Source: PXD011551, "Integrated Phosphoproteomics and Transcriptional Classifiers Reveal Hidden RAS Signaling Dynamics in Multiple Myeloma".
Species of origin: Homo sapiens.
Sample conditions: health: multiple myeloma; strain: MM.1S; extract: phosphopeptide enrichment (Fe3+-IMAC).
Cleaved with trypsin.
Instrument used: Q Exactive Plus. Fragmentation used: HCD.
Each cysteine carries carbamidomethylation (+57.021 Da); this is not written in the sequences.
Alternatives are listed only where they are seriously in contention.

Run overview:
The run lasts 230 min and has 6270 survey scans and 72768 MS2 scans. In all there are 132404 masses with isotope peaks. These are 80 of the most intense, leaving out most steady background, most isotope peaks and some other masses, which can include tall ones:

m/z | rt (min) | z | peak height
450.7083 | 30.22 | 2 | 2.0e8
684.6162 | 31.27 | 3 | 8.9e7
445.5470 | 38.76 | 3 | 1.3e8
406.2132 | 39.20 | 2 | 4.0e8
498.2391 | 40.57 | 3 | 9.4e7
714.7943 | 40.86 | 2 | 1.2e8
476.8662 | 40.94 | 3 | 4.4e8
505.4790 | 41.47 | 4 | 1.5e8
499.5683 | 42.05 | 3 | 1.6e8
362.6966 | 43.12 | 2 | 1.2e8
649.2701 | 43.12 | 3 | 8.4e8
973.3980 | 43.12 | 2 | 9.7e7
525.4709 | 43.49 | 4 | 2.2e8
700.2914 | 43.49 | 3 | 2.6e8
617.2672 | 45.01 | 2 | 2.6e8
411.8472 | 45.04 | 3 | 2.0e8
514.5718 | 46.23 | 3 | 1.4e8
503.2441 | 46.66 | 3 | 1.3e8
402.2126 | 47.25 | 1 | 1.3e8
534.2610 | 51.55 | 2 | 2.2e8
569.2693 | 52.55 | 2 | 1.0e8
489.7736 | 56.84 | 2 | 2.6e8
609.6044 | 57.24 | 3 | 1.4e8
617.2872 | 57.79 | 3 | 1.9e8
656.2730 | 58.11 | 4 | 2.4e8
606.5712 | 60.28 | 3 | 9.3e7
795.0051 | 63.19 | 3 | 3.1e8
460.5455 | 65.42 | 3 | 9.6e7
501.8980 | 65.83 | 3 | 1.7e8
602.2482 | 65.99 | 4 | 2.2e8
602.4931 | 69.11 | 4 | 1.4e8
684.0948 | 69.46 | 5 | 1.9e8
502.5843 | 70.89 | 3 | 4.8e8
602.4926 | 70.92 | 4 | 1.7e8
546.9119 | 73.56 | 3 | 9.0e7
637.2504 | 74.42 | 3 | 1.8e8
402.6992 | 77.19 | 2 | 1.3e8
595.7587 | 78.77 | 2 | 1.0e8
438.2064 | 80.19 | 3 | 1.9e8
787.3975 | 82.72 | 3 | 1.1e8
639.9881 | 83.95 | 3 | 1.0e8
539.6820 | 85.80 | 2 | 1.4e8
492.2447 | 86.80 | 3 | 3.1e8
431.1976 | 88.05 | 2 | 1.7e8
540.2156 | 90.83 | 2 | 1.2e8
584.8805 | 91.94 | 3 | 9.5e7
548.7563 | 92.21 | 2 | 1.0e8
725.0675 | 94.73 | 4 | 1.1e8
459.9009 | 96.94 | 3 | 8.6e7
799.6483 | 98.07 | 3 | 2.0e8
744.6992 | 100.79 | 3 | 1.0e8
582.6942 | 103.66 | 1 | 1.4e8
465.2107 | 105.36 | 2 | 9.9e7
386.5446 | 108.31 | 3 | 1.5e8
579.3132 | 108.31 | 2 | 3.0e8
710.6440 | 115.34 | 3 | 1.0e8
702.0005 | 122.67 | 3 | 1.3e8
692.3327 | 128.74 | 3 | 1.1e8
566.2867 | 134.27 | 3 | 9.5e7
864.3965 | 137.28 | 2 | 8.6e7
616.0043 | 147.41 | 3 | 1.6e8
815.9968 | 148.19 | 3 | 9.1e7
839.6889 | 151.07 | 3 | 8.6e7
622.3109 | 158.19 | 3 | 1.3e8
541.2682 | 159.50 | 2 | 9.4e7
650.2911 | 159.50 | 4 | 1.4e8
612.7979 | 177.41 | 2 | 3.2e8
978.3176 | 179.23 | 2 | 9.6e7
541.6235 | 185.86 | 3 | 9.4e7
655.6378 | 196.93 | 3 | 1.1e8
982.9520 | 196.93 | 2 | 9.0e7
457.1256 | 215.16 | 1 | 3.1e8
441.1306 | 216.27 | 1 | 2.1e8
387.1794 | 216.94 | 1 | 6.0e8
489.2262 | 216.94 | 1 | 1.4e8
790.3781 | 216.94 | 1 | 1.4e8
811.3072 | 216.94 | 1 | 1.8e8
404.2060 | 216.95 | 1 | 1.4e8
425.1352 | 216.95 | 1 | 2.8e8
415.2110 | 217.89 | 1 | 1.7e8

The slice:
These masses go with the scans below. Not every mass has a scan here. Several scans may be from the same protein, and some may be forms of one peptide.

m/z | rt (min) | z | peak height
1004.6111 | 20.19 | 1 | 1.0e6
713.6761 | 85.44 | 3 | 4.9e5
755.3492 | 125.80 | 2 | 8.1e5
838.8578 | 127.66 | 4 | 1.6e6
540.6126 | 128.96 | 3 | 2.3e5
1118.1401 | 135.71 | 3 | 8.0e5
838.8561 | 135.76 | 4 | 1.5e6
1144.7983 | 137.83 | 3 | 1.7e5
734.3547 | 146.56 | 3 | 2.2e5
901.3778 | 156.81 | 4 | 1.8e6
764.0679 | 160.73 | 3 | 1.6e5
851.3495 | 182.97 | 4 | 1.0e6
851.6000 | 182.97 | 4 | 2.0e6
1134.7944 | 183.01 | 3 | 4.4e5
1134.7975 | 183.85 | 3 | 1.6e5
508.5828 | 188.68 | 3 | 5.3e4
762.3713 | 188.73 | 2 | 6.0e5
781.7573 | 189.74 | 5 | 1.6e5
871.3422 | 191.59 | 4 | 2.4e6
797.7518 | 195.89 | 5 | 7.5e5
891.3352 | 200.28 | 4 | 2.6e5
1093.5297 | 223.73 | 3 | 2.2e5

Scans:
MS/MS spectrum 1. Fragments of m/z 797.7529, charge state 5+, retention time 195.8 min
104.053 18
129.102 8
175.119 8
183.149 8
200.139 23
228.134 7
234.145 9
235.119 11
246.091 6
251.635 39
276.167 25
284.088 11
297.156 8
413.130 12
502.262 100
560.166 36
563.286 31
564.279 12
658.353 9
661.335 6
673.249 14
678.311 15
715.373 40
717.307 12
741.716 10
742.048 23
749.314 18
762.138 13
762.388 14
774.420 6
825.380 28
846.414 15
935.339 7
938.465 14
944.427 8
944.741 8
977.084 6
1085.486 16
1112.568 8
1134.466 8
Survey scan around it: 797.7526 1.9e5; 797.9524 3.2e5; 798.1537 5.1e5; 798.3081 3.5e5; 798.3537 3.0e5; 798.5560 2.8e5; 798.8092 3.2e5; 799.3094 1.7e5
First choice: NIS(ph)AGS(ph)LGSLLGHHHGQGAES(ph)DPHVTEPLMGGVPETR
P(correct): 10%
Next best: NIS(ph)AGSLGS(ph)LLGHHHGQGAES(ph)DPHVTEPLMGGVPETR, probability 10%; NIS(ph)AGS(ph)LGSLLGHHHGQGAESDPHVT(ph)EPLMGGVPETR, probability 10%; NIS(ph)AGSLGSLLGHHHGQGAES(ph)DPHVT(ph)EPLMGGVPETR, probability 10%; something unlisted, probability 60%
These differ only in where the modification sits.
From: Anion exchange protein 2 (SLC4A2, P04920), if the peptide is right
Fragment assignments, taking the likeliest candidate: 104.053 is immonium M, 175.119 is y1, 200.139 is a2, 228.134 is b2, 235.119 is int. PH, 246.091 is int. MGG, 251.635 is y4 2+, 276.167 is y2, 297.156 is b3-H3PO4, 502.262 is y4, 564.279 is int. PHVTE, 658.353 is y6, 661.335 is int. PHVTEP, 715.373 is y7, 846.414 is y8, 1134.466 is b22-H3PO4 2+

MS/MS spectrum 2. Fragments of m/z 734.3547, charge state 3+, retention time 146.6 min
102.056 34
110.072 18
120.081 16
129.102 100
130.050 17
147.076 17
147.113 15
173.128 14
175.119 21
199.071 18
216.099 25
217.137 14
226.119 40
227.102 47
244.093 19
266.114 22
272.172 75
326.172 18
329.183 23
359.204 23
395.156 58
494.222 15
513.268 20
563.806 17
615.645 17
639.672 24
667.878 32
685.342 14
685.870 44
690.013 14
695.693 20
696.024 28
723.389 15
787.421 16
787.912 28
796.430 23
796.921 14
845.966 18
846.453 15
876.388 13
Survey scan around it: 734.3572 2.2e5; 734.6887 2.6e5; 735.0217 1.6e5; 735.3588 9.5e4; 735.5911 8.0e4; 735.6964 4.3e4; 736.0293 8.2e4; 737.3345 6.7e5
First choice: KMPQLTASAIVS(ph)PHGDESPR
P(correct): 35%
Next best: KMPQLTASAIVSPHGDES(ph)PR, probability 20%; something unlisted, probability 45%
These differ only in where the modification sits.
From: TAF6-like RNA polymerase II p300/CBP-associated factor-associated factor 65 kDa subunit 6L (TAF6L, Q9Y6J9), if the peptide is right
Fragment assignments, taking the likeliest candidate: 102.056 is immonium E, 110.072 is immonium H, 175.119 is y1, 272.172 is y2, 359.204 is y3, 876.388 is y8-H2O

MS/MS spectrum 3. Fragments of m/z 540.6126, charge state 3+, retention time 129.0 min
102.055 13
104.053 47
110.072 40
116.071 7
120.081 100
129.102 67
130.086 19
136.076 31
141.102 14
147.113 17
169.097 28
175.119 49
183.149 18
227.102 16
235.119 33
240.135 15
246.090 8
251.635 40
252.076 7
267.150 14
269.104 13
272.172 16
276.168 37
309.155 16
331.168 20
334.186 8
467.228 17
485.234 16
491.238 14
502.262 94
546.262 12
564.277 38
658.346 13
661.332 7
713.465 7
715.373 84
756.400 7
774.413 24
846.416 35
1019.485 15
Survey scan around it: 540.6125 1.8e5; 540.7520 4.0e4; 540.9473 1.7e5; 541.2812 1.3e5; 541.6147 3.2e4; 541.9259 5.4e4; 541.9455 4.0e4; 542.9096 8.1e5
First choice: PHVTEPLMGGVPETR
P(correct): 99%
Next best: -
From: Anion exchange protein 2 (SLC4A2, P04920)
Fragment assignments: 102.055 is immonium E, 104.053 is immonium M, 110.072 is immonium H, 175.119 is y1, 227.102 is int. EP, 235.119 is b2, 246.090 is int. MGG, 251.635 is y4 2+, 276.168 is y2, 331.168 is b6 2+, 334.186 is b3, 467.228 is int. HVTE, 485.234 is y4-NH3, 502.262 is y4, 546.262 is b5-H2O, 564.277 is b5, 658.346 is y6, 661.332 is b6, 715.373 is y7, 756.400 is b7-H2O, 774.413 is b7, 846.416 is y8

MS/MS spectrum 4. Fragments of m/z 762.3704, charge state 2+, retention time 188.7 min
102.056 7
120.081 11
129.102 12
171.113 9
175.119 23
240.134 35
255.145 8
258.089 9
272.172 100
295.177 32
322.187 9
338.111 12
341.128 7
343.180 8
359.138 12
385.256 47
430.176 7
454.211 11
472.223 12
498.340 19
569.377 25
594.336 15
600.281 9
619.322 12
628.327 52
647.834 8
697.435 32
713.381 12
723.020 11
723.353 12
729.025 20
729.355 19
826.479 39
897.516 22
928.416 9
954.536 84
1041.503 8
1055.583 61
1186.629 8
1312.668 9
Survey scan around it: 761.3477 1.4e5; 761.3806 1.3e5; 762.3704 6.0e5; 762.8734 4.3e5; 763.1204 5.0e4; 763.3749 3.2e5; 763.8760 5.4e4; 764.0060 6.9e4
First choice: IGS(ph)MTGAEQALLPR
P(correct): 99%
Next best: -
From: Anion exchange protein 2 (SLC4A2, P04920)
Fragment assignments: 102.056 is immonium E, 171.113 is b2, 175.119 is y1, 240.134 is b3-H3PO4, 255.145 is y2-NH3, 272.172 is y2, 338.111 is b3, 385.256 is y3, 472.223 is b5-H3PO4, 498.340 is y4, 569.377 is y5, 600.281 is b7-H3PO4, 628.327 is y12-H3PO4 2+, 697.435 is y6, 713.381 is parent-H3PO4 2+, 826.479 is y7, 897.516 is y8, 928.416 is b10-H3PO4, 954.536 is y9, 1041.503 is b11-H3PO4, 1055.583 is y10, 1186.629 is y11, 1312.668 is y13-H3PO4

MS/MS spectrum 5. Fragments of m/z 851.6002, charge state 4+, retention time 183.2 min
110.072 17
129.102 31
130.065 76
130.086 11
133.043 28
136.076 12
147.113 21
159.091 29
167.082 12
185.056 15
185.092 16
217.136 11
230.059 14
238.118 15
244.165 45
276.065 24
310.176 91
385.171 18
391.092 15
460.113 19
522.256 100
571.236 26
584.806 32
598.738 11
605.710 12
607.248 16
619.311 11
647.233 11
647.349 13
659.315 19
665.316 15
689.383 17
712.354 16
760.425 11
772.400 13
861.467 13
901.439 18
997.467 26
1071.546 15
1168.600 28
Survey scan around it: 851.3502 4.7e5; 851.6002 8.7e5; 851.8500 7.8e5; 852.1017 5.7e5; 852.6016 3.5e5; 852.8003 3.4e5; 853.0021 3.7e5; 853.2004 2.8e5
First choice: CDDS(ph)PRTPSNTPSAEADWS(ph)PGLELHPDYK at M+1
P(correct): 80%
Next best: CDDSPRT(ph)PSNTPSAEADWS(ph)PGLELHPDYK at M+1, probability 15%
These differ only in where the modification sits.
From: Deoxynucleoside triphosphate triphosphohydrolase SAMHD1 (SAMHD1, Q9Y3Z3)
Fragment assignments, taking the likeliest candidate: 110.072 is immonium H, 129.102 is y1-H2O, 130.086 is y1-NH3, 133.043 is a1, 136.076 is immonium Y, 147.113 is y1, 159.091 is immonium W, 167.082 is int. PS-H2O, 185.092 is int. PS, 276.065 is b2, 310.176 is y2, 385.171 is int. PSAE, 391.092 is b3, 460.113 is b4-H3PO4, 522.256 is y4, 571.236 is int. PSAEAD, 584.806 is y10 2+, 605.710 is b10 2+, 607.248 is b11-H3PO4 2+, 619.311 is y11-H3PO4 2+, 647.233 is b11-H2O 2+, 647.349 is int. PGLELH, 659.315 is y5, 712.354 is y12-H3PO4 2+, 772.400 is y6, 901.439 is y7, 997.467 is y18-H3PO4 2+, 1071.546 is y9, 1168.600 is y10

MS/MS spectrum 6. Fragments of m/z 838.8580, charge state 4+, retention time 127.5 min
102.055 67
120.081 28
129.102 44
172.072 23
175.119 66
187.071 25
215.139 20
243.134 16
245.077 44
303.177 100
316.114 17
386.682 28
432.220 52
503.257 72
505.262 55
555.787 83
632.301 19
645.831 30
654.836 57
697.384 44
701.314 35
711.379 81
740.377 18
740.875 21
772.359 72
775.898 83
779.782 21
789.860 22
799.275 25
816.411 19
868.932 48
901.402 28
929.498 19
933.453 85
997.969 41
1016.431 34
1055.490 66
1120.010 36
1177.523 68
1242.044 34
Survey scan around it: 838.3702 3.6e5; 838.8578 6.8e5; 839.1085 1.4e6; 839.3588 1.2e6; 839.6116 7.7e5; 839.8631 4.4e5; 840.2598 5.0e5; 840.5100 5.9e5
First choice: RRPGASPTGETPTIEEGEEDEDEAS(ph)EAEGAR
P(correct): 99%
Next best: -
From: Anion exchange protein 2 (SLC4A2, P04920)
Fragment assignments: 102.055 is immonium E, 175.119 is y1, 187.071 is int. GE, 215.139 is int. TI, 243.134 is int. IE, 245.077 is int. ED, 303.177 is y3, 316.114 is int. EEG, 386.682 is y8-H3PO4 2+, 432.220 is y4, 503.257 is y5, 505.262 is b10 2+, 555.787 is b11 2+, 632.301 is y6, 645.831 is b13-H2O 2+, 654.836 is b13 2+, 711.379 is b14 2+, 772.359 is y8-H3PO4, 775.898 is b15 2+, 868.932 is b17 2+, 901.402 is y9-H3PO4, 933.453 is b18 2+, 997.969 is b19 2+, 1016.431 is y10-H3PO4, 1055.490 is b20 2+, 1120.010 is b21 2+, 1177.523 is b22 2+, 1242.044 is b23 2+

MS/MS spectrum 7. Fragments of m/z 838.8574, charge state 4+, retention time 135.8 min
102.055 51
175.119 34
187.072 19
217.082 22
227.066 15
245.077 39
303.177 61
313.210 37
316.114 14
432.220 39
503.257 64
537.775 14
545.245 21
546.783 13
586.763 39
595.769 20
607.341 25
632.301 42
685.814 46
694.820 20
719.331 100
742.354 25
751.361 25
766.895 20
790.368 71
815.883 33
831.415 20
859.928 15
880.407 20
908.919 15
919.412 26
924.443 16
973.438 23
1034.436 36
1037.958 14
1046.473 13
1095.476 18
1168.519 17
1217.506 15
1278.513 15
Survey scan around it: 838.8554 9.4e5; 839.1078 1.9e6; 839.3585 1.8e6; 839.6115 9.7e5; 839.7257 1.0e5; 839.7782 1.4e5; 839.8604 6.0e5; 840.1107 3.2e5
The same precursor as scan 6, but 8 min later. A modification may sit on another residue here, which would move the fragments between the two sites. Shared peaks include that scan's y1, y3, y4, y5 and y6.
First choice: RRPGAS(ph)PTGETPTIEEGEEDEDEASEAEGAR
P(correct): 90%
Next best: RRPGASPT(ph)GETPTIEEGEEDEDEASEAEGAR, probability 5%
These differ only in where the modification sits.
From: Anion exchange protein 2 (SLC4A2, P04920)
Fragment assignments, taking the likeliest candidate: 102.055 is immonium E, 175.119 is y1, 187.072 is int. GE, 217.082 is int. SE, 227.066 is int. ED-H2O, 245.077 is int. ED, 303.177 is y3, 313.210 is b2, 316.114 is int. EEG, 432.220 is y4, 503.257 is y5, 545.245 is b10 2+, 546.783 is b11-H3PO4 2+, 586.763 is b11-H2O 2+, 595.769 is b11 2+, 607.341 is b6-H3PO4, 632.301 is y6, 685.814 is b13-H2O 2+, 694.820 is b13 2+, 719.331 is y7, 742.354 is b14-H2O 2+, 751.361 is b14 2+, 766.895 is b15-H3PO4 2+, 790.368 is y8, 815.883 is b15 2+, 831.415 is b16-H3PO4 2+, 859.928 is b17-H3PO4 2+, 880.407 is b16 2+, 908.919 is b17 2+, 919.412 is y9, 924.443 is b18-H3PO4 2+, 973.438 is b18 2+, 1034.436 is y10, 1037.958 is b19 2+, 1046.473 is b20-H3PO4 2+, 1095.476 is b20 2+, 1168.519 is b22-H3PO4 2+, 1217.506 is b22 2+, 1278.513 is y12

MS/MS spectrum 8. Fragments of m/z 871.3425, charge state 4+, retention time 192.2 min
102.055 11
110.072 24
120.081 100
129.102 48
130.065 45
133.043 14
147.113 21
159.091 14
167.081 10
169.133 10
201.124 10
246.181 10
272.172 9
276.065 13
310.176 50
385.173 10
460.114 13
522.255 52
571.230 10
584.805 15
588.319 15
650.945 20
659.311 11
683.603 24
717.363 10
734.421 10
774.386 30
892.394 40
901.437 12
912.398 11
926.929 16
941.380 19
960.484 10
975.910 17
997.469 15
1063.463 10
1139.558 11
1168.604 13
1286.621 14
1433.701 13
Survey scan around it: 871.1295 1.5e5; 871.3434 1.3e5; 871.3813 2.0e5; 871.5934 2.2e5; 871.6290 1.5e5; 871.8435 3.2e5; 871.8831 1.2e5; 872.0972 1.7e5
First choice: CDDS(ph)PRTPSNT(ph)PSAEADWS(ph)PGLELHPDYK
P(correct): 25%
Next best: CDDS(ph)PRT(ph)PSNTPSAEADWS(ph)PGLELHPDYK, probability 25%; CDDS(ph)PRTPS(ph)NTPSAEADWS(ph)PGLELHPDYK, probability 10%; CDDS(ph)PRTPSNT(ph)PS(ph)AEADWSPGLELHPDYK, probability 5%; something unlisted, probability 35%
These differ only in where the modification sits.
From: Deoxynucleoside triphosphate triphosphohydrolase SAMHD1 (SAMHD1, Q9Y3Z3), if the peptide is right
Fragment assignments, taking the likeliest candidate: 102.055 is immonium E, 110.072 is immonium H, 129.102 is y1-H2O, 133.043 is a1, 147.113 is y1, 159.091 is immonium W, 276.065 is b2, 310.176 is y2, 385.173 is int. PSAE, 460.114 is b4-H3PO4, 522.255 is y4, 584.805 is y10 2+, 659.311 is y5, 901.437 is y7, 997.469 is y18-H3PO4 2+, 1168.604 is y10

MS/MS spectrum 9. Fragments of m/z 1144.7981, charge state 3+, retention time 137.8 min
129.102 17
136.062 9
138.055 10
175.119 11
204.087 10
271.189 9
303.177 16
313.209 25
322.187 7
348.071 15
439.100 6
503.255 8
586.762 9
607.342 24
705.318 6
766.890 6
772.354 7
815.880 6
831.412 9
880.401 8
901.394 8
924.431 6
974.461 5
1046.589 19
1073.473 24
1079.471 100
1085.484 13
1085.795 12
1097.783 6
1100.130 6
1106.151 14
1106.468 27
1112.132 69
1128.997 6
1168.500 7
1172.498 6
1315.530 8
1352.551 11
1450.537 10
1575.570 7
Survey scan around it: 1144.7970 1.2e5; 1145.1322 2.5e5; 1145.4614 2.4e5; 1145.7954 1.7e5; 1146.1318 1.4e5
Relative to scan 6, this peptide measures about 79.97 Da heavier. The peaks in common include scan 6's y1, y3 and y5. Shifted by that mass, divided by the ion's charge: scan 6's b15 2+ to 815.880.
First choice: RRPGAS(ph)PTGETPTIEEGEEDEDEAS(ph)EAEGAR
P(correct): 85%
Next best: something unlisted, probability 15%
From: Anion exchange protein 2 (SLC4A2, P04920)
Fragment assignments: 175.119 is y1, 303.177 is y3, 313.209 is b2, 503.255 is y5, 586.762 is b11-H2O 2+, 607.342 is b6-H3PO4, 705.318 is b6, 766.890 is b15-H3PO4 2+, 772.354 is y8-H3PO4, 815.880 is b15 2+, 831.412 is b16-H3PO4 2+, 880.401 is b16 2+, 901.394 is y9-H3PO4, 1112.132 is parent-H3PO4 3+, 1168.500 is b22-H3PO4 2+, 1315.530 is y25-H3PO4 2+

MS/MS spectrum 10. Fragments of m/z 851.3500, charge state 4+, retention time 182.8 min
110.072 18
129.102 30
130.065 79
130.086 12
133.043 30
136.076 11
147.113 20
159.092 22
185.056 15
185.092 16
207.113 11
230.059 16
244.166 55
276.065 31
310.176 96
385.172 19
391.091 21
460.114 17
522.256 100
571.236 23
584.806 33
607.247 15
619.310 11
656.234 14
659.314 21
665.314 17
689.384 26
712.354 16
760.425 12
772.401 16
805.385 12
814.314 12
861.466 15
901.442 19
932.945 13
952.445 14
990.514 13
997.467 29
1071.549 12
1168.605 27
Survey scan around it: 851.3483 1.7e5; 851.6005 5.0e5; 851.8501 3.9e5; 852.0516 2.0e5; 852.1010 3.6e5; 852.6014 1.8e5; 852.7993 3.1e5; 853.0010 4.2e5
First choice: CDDS(ph)PRTPSNTPSAEADWS(ph)PGLELHPDYK
P(correct): 85%
Next best: CDDSPRT(ph)PSNTPSAEADWS(ph)PGLELHPDYK, probability 10%
These differ only in where the modification sits.
From: Deoxynucleoside triphosphate triphosphohydrolase SAMHD1 (SAMHD1, Q9Y3Z3)
Fragment assignments, taking the likeliest candidate: 110.072 is immonium H, 129.102 is y1-H2O, 130.086 is y1-NH3, 133.043 is a1, 136.076 is immonium Y, 147.113 is y1, 159.092 is immonium W, 185.092 is int. PS, 276.065 is b2, 310.176 is y2, 385.172 is int. PSAE, 391.091 is b3, 460.114 is b4-H3PO4, 522.256 is y4, 571.236 is int. PSAEAD, 584.806 is y10 2+, 607.247 is b11-H3PO4 2+, 619.310 is y11-H3PO4 2+, 656.234 is b11 2+, 659.314 is y5, 712.354 is y12-H3PO4 2+, 772.401 is y6, 805.385 is y14-H3PO4 2+, 814.314 is b7-H3PO4, 901.442 is y7, 997.467 is y18-H3PO4 2+, 1071.549 is y9, 1168.605 is y10

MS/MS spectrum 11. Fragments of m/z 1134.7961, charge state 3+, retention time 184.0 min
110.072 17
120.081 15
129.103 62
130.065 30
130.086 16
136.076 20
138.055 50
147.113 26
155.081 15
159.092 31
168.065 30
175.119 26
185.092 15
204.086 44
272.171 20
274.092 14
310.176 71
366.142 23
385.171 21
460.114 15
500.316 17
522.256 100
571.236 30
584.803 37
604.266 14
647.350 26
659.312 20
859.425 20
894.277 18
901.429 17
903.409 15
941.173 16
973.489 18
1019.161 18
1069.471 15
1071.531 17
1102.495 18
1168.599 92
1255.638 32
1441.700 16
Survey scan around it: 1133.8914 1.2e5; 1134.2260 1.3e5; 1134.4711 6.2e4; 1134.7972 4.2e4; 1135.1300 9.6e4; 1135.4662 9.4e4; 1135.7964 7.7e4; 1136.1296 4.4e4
Same neutral mass as scan 10, at another charge. A modification may sit on another residue here, which would move the fragments between the two sites. The peaks in common include scan 10's y1, y2, y4, y5, y10 and y10 2+.
First choice: CDDS(ph)PRT(ph)PSNTPSAEADWSPGLELHPDYK
P(correct): 50%
Next best: CDDS(ph)PRTPSNT(ph)PSAEADWSPGLELHPDYK, probability 20%; CDDS(ph)PRTPSNTPS(ph)AEADWSPGLELHPDYK, probability 5%; CDDS(ph)PRTPS(ph)NTPSAEADWSPGLELHPDYK, probability 5%; something unlisted, probability 20%
These differ only in where the modification sits.
From: Deoxynucleoside triphosphate triphosphohydrolase SAMHD1 (SAMHD1, Q9Y3Z3)
Fragment assignments, taking the likeliest candidate: 110.072 is immonium H, 129.103 is y1-H2O, 130.086 is y1-NH3, 136.076 is immonium Y, 147.113 is y1, 155.081 is int. PG, 159.092 is immonium W, 185.092 is int. PS, 310.176 is y2, 385.171 is int. PSAE, 460.114 is b4-H3PO4, 522.256 is y4, 571.236 is int. PSAEAD, 584.803 is y10 2+, 647.350 is int. PGLELH, 659.312 is y5, 894.277 is b7-H3PO4, 1168.599 is y10, 1255.638 is y11, 1441.700 is y12

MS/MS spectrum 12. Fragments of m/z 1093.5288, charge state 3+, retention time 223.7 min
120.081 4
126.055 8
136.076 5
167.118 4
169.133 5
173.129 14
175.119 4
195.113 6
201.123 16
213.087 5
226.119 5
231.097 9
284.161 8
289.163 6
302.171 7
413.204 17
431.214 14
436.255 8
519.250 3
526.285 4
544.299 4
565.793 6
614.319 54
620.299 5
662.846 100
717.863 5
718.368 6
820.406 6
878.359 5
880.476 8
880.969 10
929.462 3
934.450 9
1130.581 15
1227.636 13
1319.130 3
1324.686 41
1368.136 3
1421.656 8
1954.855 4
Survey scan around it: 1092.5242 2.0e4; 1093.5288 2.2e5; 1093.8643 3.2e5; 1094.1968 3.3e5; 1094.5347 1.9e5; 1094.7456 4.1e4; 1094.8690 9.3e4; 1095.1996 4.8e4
First choice: SLTEISTDFDRSS(ph)PPLQPPPVNSLTTENR
P(correct): 65%
Next best: SLTEISTDFDRS(ph)SPPLQPPPVNSLTTENR, probability 15%; SLTEIS(ph)TDFDRSSPPLQPPPVNSLTTENR, probability 10%; SLTEIST(ph)DFDRSSPPLQPPPVNSLTTENR, probability 10%
These differ only in where the modification sits.
From: Ubiquitin carboxyl-terminal hydrolase CYLD (CYLD, Q9NQC7)
Fragment assignments, taking the likeliest candidate: 120.081 is immonium F, 167.118 is int. PP-CO, 173.129 is a2, 175.119 is y1, 195.113 is int. PP, 201.123 is b2, 213.087 is int. TE-H2O, 226.119 is int. QP, 231.097 is int. TE, 284.161 is b3-H2O, 289.163 is y2, 302.171 is b3, 413.204 is b4-H2O, 431.214 is b4, 436.255 is int. PPLQ, 519.250 is y4, 526.285 is b5-H2O, 544.299 is b5, 565.793 is y10 2+, 614.319 is y11 2+, 620.299 is y5, 662.846 is y12 2+, 717.863 is y13-H2O 2+, 718.368 is y13-NH3 2+, 820.406 is y7, 880.476 is y16 2+, 934.450 is y8, 1130.581 is y10, 1227.636 is y11, 1319.130 is y24-H3PO4 2+, 1324.686 is y12, 1368.136 is y24 2+, 1421.656 is b13-H3PO4, 1954.855 is b17

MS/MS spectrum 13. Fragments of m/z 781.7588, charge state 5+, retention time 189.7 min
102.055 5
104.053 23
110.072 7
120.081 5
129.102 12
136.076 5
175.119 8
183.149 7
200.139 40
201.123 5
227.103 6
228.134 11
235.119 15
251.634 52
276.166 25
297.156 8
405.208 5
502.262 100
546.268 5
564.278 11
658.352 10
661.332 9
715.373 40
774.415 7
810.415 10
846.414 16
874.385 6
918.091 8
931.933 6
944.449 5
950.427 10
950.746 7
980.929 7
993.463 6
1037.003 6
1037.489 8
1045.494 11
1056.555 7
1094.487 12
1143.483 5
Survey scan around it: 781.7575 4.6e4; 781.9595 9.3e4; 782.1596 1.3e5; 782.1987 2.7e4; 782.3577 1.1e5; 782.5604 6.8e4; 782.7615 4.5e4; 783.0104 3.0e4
First choice: NIS(ph)AGSLGS(ph)LLGHHHGQGAESDPHVTEPLMGGVPETR
P(correct): 20%
Next best: NIS(ph)AGS(ph)LGSLLGHHHGQGAESDPHVTEPLMGGVPETR, probability 15%; NIS(ph)AGSLGSLLGHHHGQGAES(ph)DPHVTEPLMGGVPETR, probability 15%; NISAGS(ph)LGS(ph)LLGHHHGQGAESDPHVTEPLMGGVPETR, probability 15%; something unlisted, probability 35%
These differ only in where the modification sits.
From: Anion exchange protein 2 (SLC4A2, P04920), if the peptide is right
Fragment assignments, taking the likeliest candidate: 102.055 is immonium E, 104.053 is immonium M, 110.072 is immonium H, 175.119 is y1, 200.139 is a2, 201.123 is int. SL, 227.103 is int. EP, 228.134 is b2, 235.119 is int. PH, 251.634 is y4 2+, 276.166 is y2, 297.156 is b3-H3PO4, 405.208 is y3, 502.262 is y4, 564.278 is int. PHVTE, 658.352 is y6, 661.332 is int. PHVTEP, 715.373 is y7, 810.415 is y15 2+, 846.414 is y8, 1056.555 is y10, 1094.487 is b22-H3PO4 2+

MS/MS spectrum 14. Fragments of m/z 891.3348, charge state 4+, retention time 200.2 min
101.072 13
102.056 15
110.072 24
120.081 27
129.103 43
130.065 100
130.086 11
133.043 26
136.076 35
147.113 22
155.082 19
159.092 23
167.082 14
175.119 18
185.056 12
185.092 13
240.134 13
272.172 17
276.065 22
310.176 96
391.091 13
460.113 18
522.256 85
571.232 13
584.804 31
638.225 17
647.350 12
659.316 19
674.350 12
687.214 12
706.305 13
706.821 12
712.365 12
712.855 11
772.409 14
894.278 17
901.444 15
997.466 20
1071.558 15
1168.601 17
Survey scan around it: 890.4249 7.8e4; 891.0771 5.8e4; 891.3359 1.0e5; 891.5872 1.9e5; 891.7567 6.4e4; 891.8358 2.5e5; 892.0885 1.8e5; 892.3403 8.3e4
First choice: CDDS(ph)PRT(ph)PSNT(ph)PSAEADWS(ph)PGLELHPDYK
P(correct): 50%
Next best: CDDS(ph)PRT(ph)PS(ph)NTPSAEADWS(ph)PGLELHPDYK, probability 35%; CDDS(ph)PRTPS(ph)NT(ph)PSAEADWS(ph)PGLELHPDYK, probability 5%
These differ only in where the modification sits.
From: Deoxynucleoside triphosphate triphosphohydrolase SAMHD1 (SAMHD1, Q9Y3Z3)
Fragment assignments, taking the likeliest candidate: 102.056 is immonium E, 110.072 is immonium H, 129.103 is y1-H2O, 130.086 is y1-NH3, 133.043 is a1, 136.076 is immonium Y, 147.113 is y1, 155.082 is int. PG, 159.092 is immonium W, 167.082 is int. PS-H2O, 185.092 is int. PS, 276.065 is b2, 310.176 is y2, 391.091 is b3, 460.113 is b4-H3PO4, 522.256 is y4, 584.804 is y10 2+, 647.350 is int. PGLELH, 659.316 is y5, 687.214 is b11-H3PO4 2+, 894.278 is b7-H3PO4, 901.444 is y7, 997.466 is y18-H3PO4 2+, 1168.601 is y10

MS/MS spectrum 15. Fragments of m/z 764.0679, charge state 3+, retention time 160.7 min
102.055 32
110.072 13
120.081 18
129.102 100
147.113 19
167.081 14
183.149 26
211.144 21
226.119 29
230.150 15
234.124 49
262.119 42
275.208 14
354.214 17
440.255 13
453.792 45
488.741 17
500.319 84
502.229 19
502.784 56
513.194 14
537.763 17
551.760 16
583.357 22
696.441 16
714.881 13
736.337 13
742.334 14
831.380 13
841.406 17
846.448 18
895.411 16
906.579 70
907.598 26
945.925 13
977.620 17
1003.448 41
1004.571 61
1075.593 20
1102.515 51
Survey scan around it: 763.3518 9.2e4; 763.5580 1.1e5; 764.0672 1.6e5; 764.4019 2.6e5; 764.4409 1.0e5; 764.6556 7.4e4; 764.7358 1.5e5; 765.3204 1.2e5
First choice: NFTKPQDGDVIAPLIT(ph)PQKK
P(correct): 99%
Next best: -
From: Deoxynucleoside triphosphate triphosphohydrolase SAMHD1 (SAMHD1, Q9Y3Z3)
Fragment assignments: 120.081 is immonium F, 129.102 is y1-H2O, 147.113 is y1, 183.149 is int. PL-CO, 211.144 is int. PL, 226.119 is int. PQ, 230.150 is int. TK, 234.124 is a2, 262.119 is b2, 275.208 is y2, 354.214 is int. KPQ, 453.792 is y8-H3PO4 2+, 500.319 is y4, 502.229 is b9 2+, 502.784 is y8 2+, 513.194 is int. PQDGD, 551.760 is b10 2+, 583.357 is y5-H3PO4, 696.441 is y6-H3PO4, 906.579 is y8-H3PO4, 977.620 is y9-H3PO4, 1003.448 is b9, 1075.593 is y9, 1102.515 is b10

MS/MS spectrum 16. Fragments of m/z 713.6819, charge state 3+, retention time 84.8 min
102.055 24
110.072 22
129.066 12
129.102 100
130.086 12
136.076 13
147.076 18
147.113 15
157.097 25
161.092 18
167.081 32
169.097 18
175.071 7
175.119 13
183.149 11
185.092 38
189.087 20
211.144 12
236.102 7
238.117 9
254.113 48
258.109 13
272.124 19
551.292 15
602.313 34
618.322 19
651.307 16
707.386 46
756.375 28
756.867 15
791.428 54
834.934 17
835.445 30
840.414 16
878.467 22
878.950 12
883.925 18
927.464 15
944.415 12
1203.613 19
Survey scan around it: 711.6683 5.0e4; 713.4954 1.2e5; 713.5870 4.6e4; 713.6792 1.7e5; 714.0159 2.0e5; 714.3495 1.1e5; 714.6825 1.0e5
First choice: TSPSSPAPLPHQEAT(ph)PRASK
P(correct): 80%
Next best: TSPSSPAPLPHQEATPRAS(ph)K, probability 10%
These differ only in where the modification sits.
From: Anion exchange protein 2 (SLC4A2, P04920)
Fragment assignments, taking the likeliest candidate: 102.055 is immonium E, 110.072 is immonium H, 129.102 is y1-H2O, 130.086 is y1-NH3, 147.076 is int. SS-CO, 147.113 is y1, 157.097 is int. SP-CO, 161.092 is a2, 167.081 is int. SP-H2O, 169.097 is int. PA, 175.071 is int. SS, 183.149 is int. PL-CO, 185.092 is int. SP, 189.087 is b2, 211.144 is int. PL, 254.113 is int. SPS-H2O, 258.109 is int. QE, 272.124 is int. SPS, 602.313 is y11-H3PO4 2+, 651.307 is y11 2+, 707.386 is y13-H3PO4 2+, 756.375 is y13 2+, 791.428 is y15-H3PO4 2+, 834.934 is y16-H3PO4 2+, 840.414 is y15 2+, 878.467 is y17-H3PO4 2+, 883.925 is y16 2+, 927.464 is y17 2+, 1203.613 is y11-H3PO4

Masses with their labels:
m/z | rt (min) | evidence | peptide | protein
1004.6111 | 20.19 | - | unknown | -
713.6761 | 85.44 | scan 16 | TSPSSPAPLPHQEAT(ph)PRASK (site uncertain) | SLC4A2
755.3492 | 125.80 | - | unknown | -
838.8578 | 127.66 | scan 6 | RRPGASPTGETPTIEEGEEDEDEAS(ph)EAEGAR | SLC4A2
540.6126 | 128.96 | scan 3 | PHVTEPLMGGVPETR | SLC4A2
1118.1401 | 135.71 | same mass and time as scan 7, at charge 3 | RRPGAS(ph)PTGETPTIEEGEEDEDEASEAEGAR (site uncertain) | SLC4A2
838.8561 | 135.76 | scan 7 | RRPGAS(ph)PTGETPTIEEGEEDEDEASEAEGAR (site uncertain) | SLC4A2
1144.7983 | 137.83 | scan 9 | RRPGAS(ph)PTGETPTIEEGEEDEDEAS(ph)EAEGAR | SLC4A2
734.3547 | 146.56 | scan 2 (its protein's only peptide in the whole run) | KMPQLTASAIVS(ph)PHGDESPR (only a guess) | TAF6L, if the peptide is right (rests on one peptide)
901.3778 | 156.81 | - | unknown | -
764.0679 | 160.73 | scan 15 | NFTKPQDGDVIAPLIT(ph)PQKK | SAMHD1
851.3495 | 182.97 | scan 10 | CDDS(ph)PRTPSNTPSAEADWS(ph)PGLELHPDYK (site uncertain) | SAMHD1
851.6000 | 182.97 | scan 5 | CDDS(ph)PRTPSNTPSAEADWS(ph)PGLELHPDYK at M+1 (site uncertain) | SAMHD1
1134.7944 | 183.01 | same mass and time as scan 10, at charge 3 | CDDS(ph)PRTPSNTPSAEADWS(ph)PGLELHPDYK (site uncertain) | SAMHD1
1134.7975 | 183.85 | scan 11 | CDDS(ph)PRT(ph)PSNTPSAEADWSPGLELHPDYK (site uncertain) | SAMHD1
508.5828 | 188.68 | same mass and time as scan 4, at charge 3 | IGS(ph)MTGAEQALLPR | SLC4A2
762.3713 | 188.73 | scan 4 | IGS(ph)MTGAEQALLPR | SLC4A2
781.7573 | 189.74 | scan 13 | NIS(ph)AGSLGS(ph)LLGHHHGQGAESDPHVTEPLMGGVPETR (only a guess) | SLC4A2, if the peptide is right
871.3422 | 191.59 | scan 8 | CDDS(ph)PRTPSNT(ph)PSAEADWS(ph)PGLELHPDYK (only a guess) | SAMHD1, if the peptide is right
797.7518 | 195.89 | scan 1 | NIS(ph)AGS(ph)LGSLLGHHHGQGAES(ph)DPHVTEPLMGGVPETR (only a guess) | SLC4A2, if the peptide is right
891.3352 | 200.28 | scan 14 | CDDS(ph)PRT(ph)PSNT(ph)PSAEADWS(ph)PGLELHPDYK (site uncertain) | SAMHD1
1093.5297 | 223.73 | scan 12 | SLTEISTDFDRSS(ph)PPLQPPPVNSLTTENR (site uncertain) | CYLD

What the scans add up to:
- Scans 3, 4, 6, 7, 9 and 16: 4 peptides of Anion exchange protein 2 (SLC4A2, P04920). These scans cover residues 108-138, 169-188, 241-254 and 463-477 of its 1241 residues. Scans 1 and 13 may belong here too.
- Scans 5, 10, 11, 14 and 15: 2 peptides of Deoxynucleoside triphosphate triphosphohydrolase SAMHD1 (SAMHD1, Q9Y3Z3). These scans cover residues 15-43 and 577-596 of its 626 residues. Scan 8 may belong here too.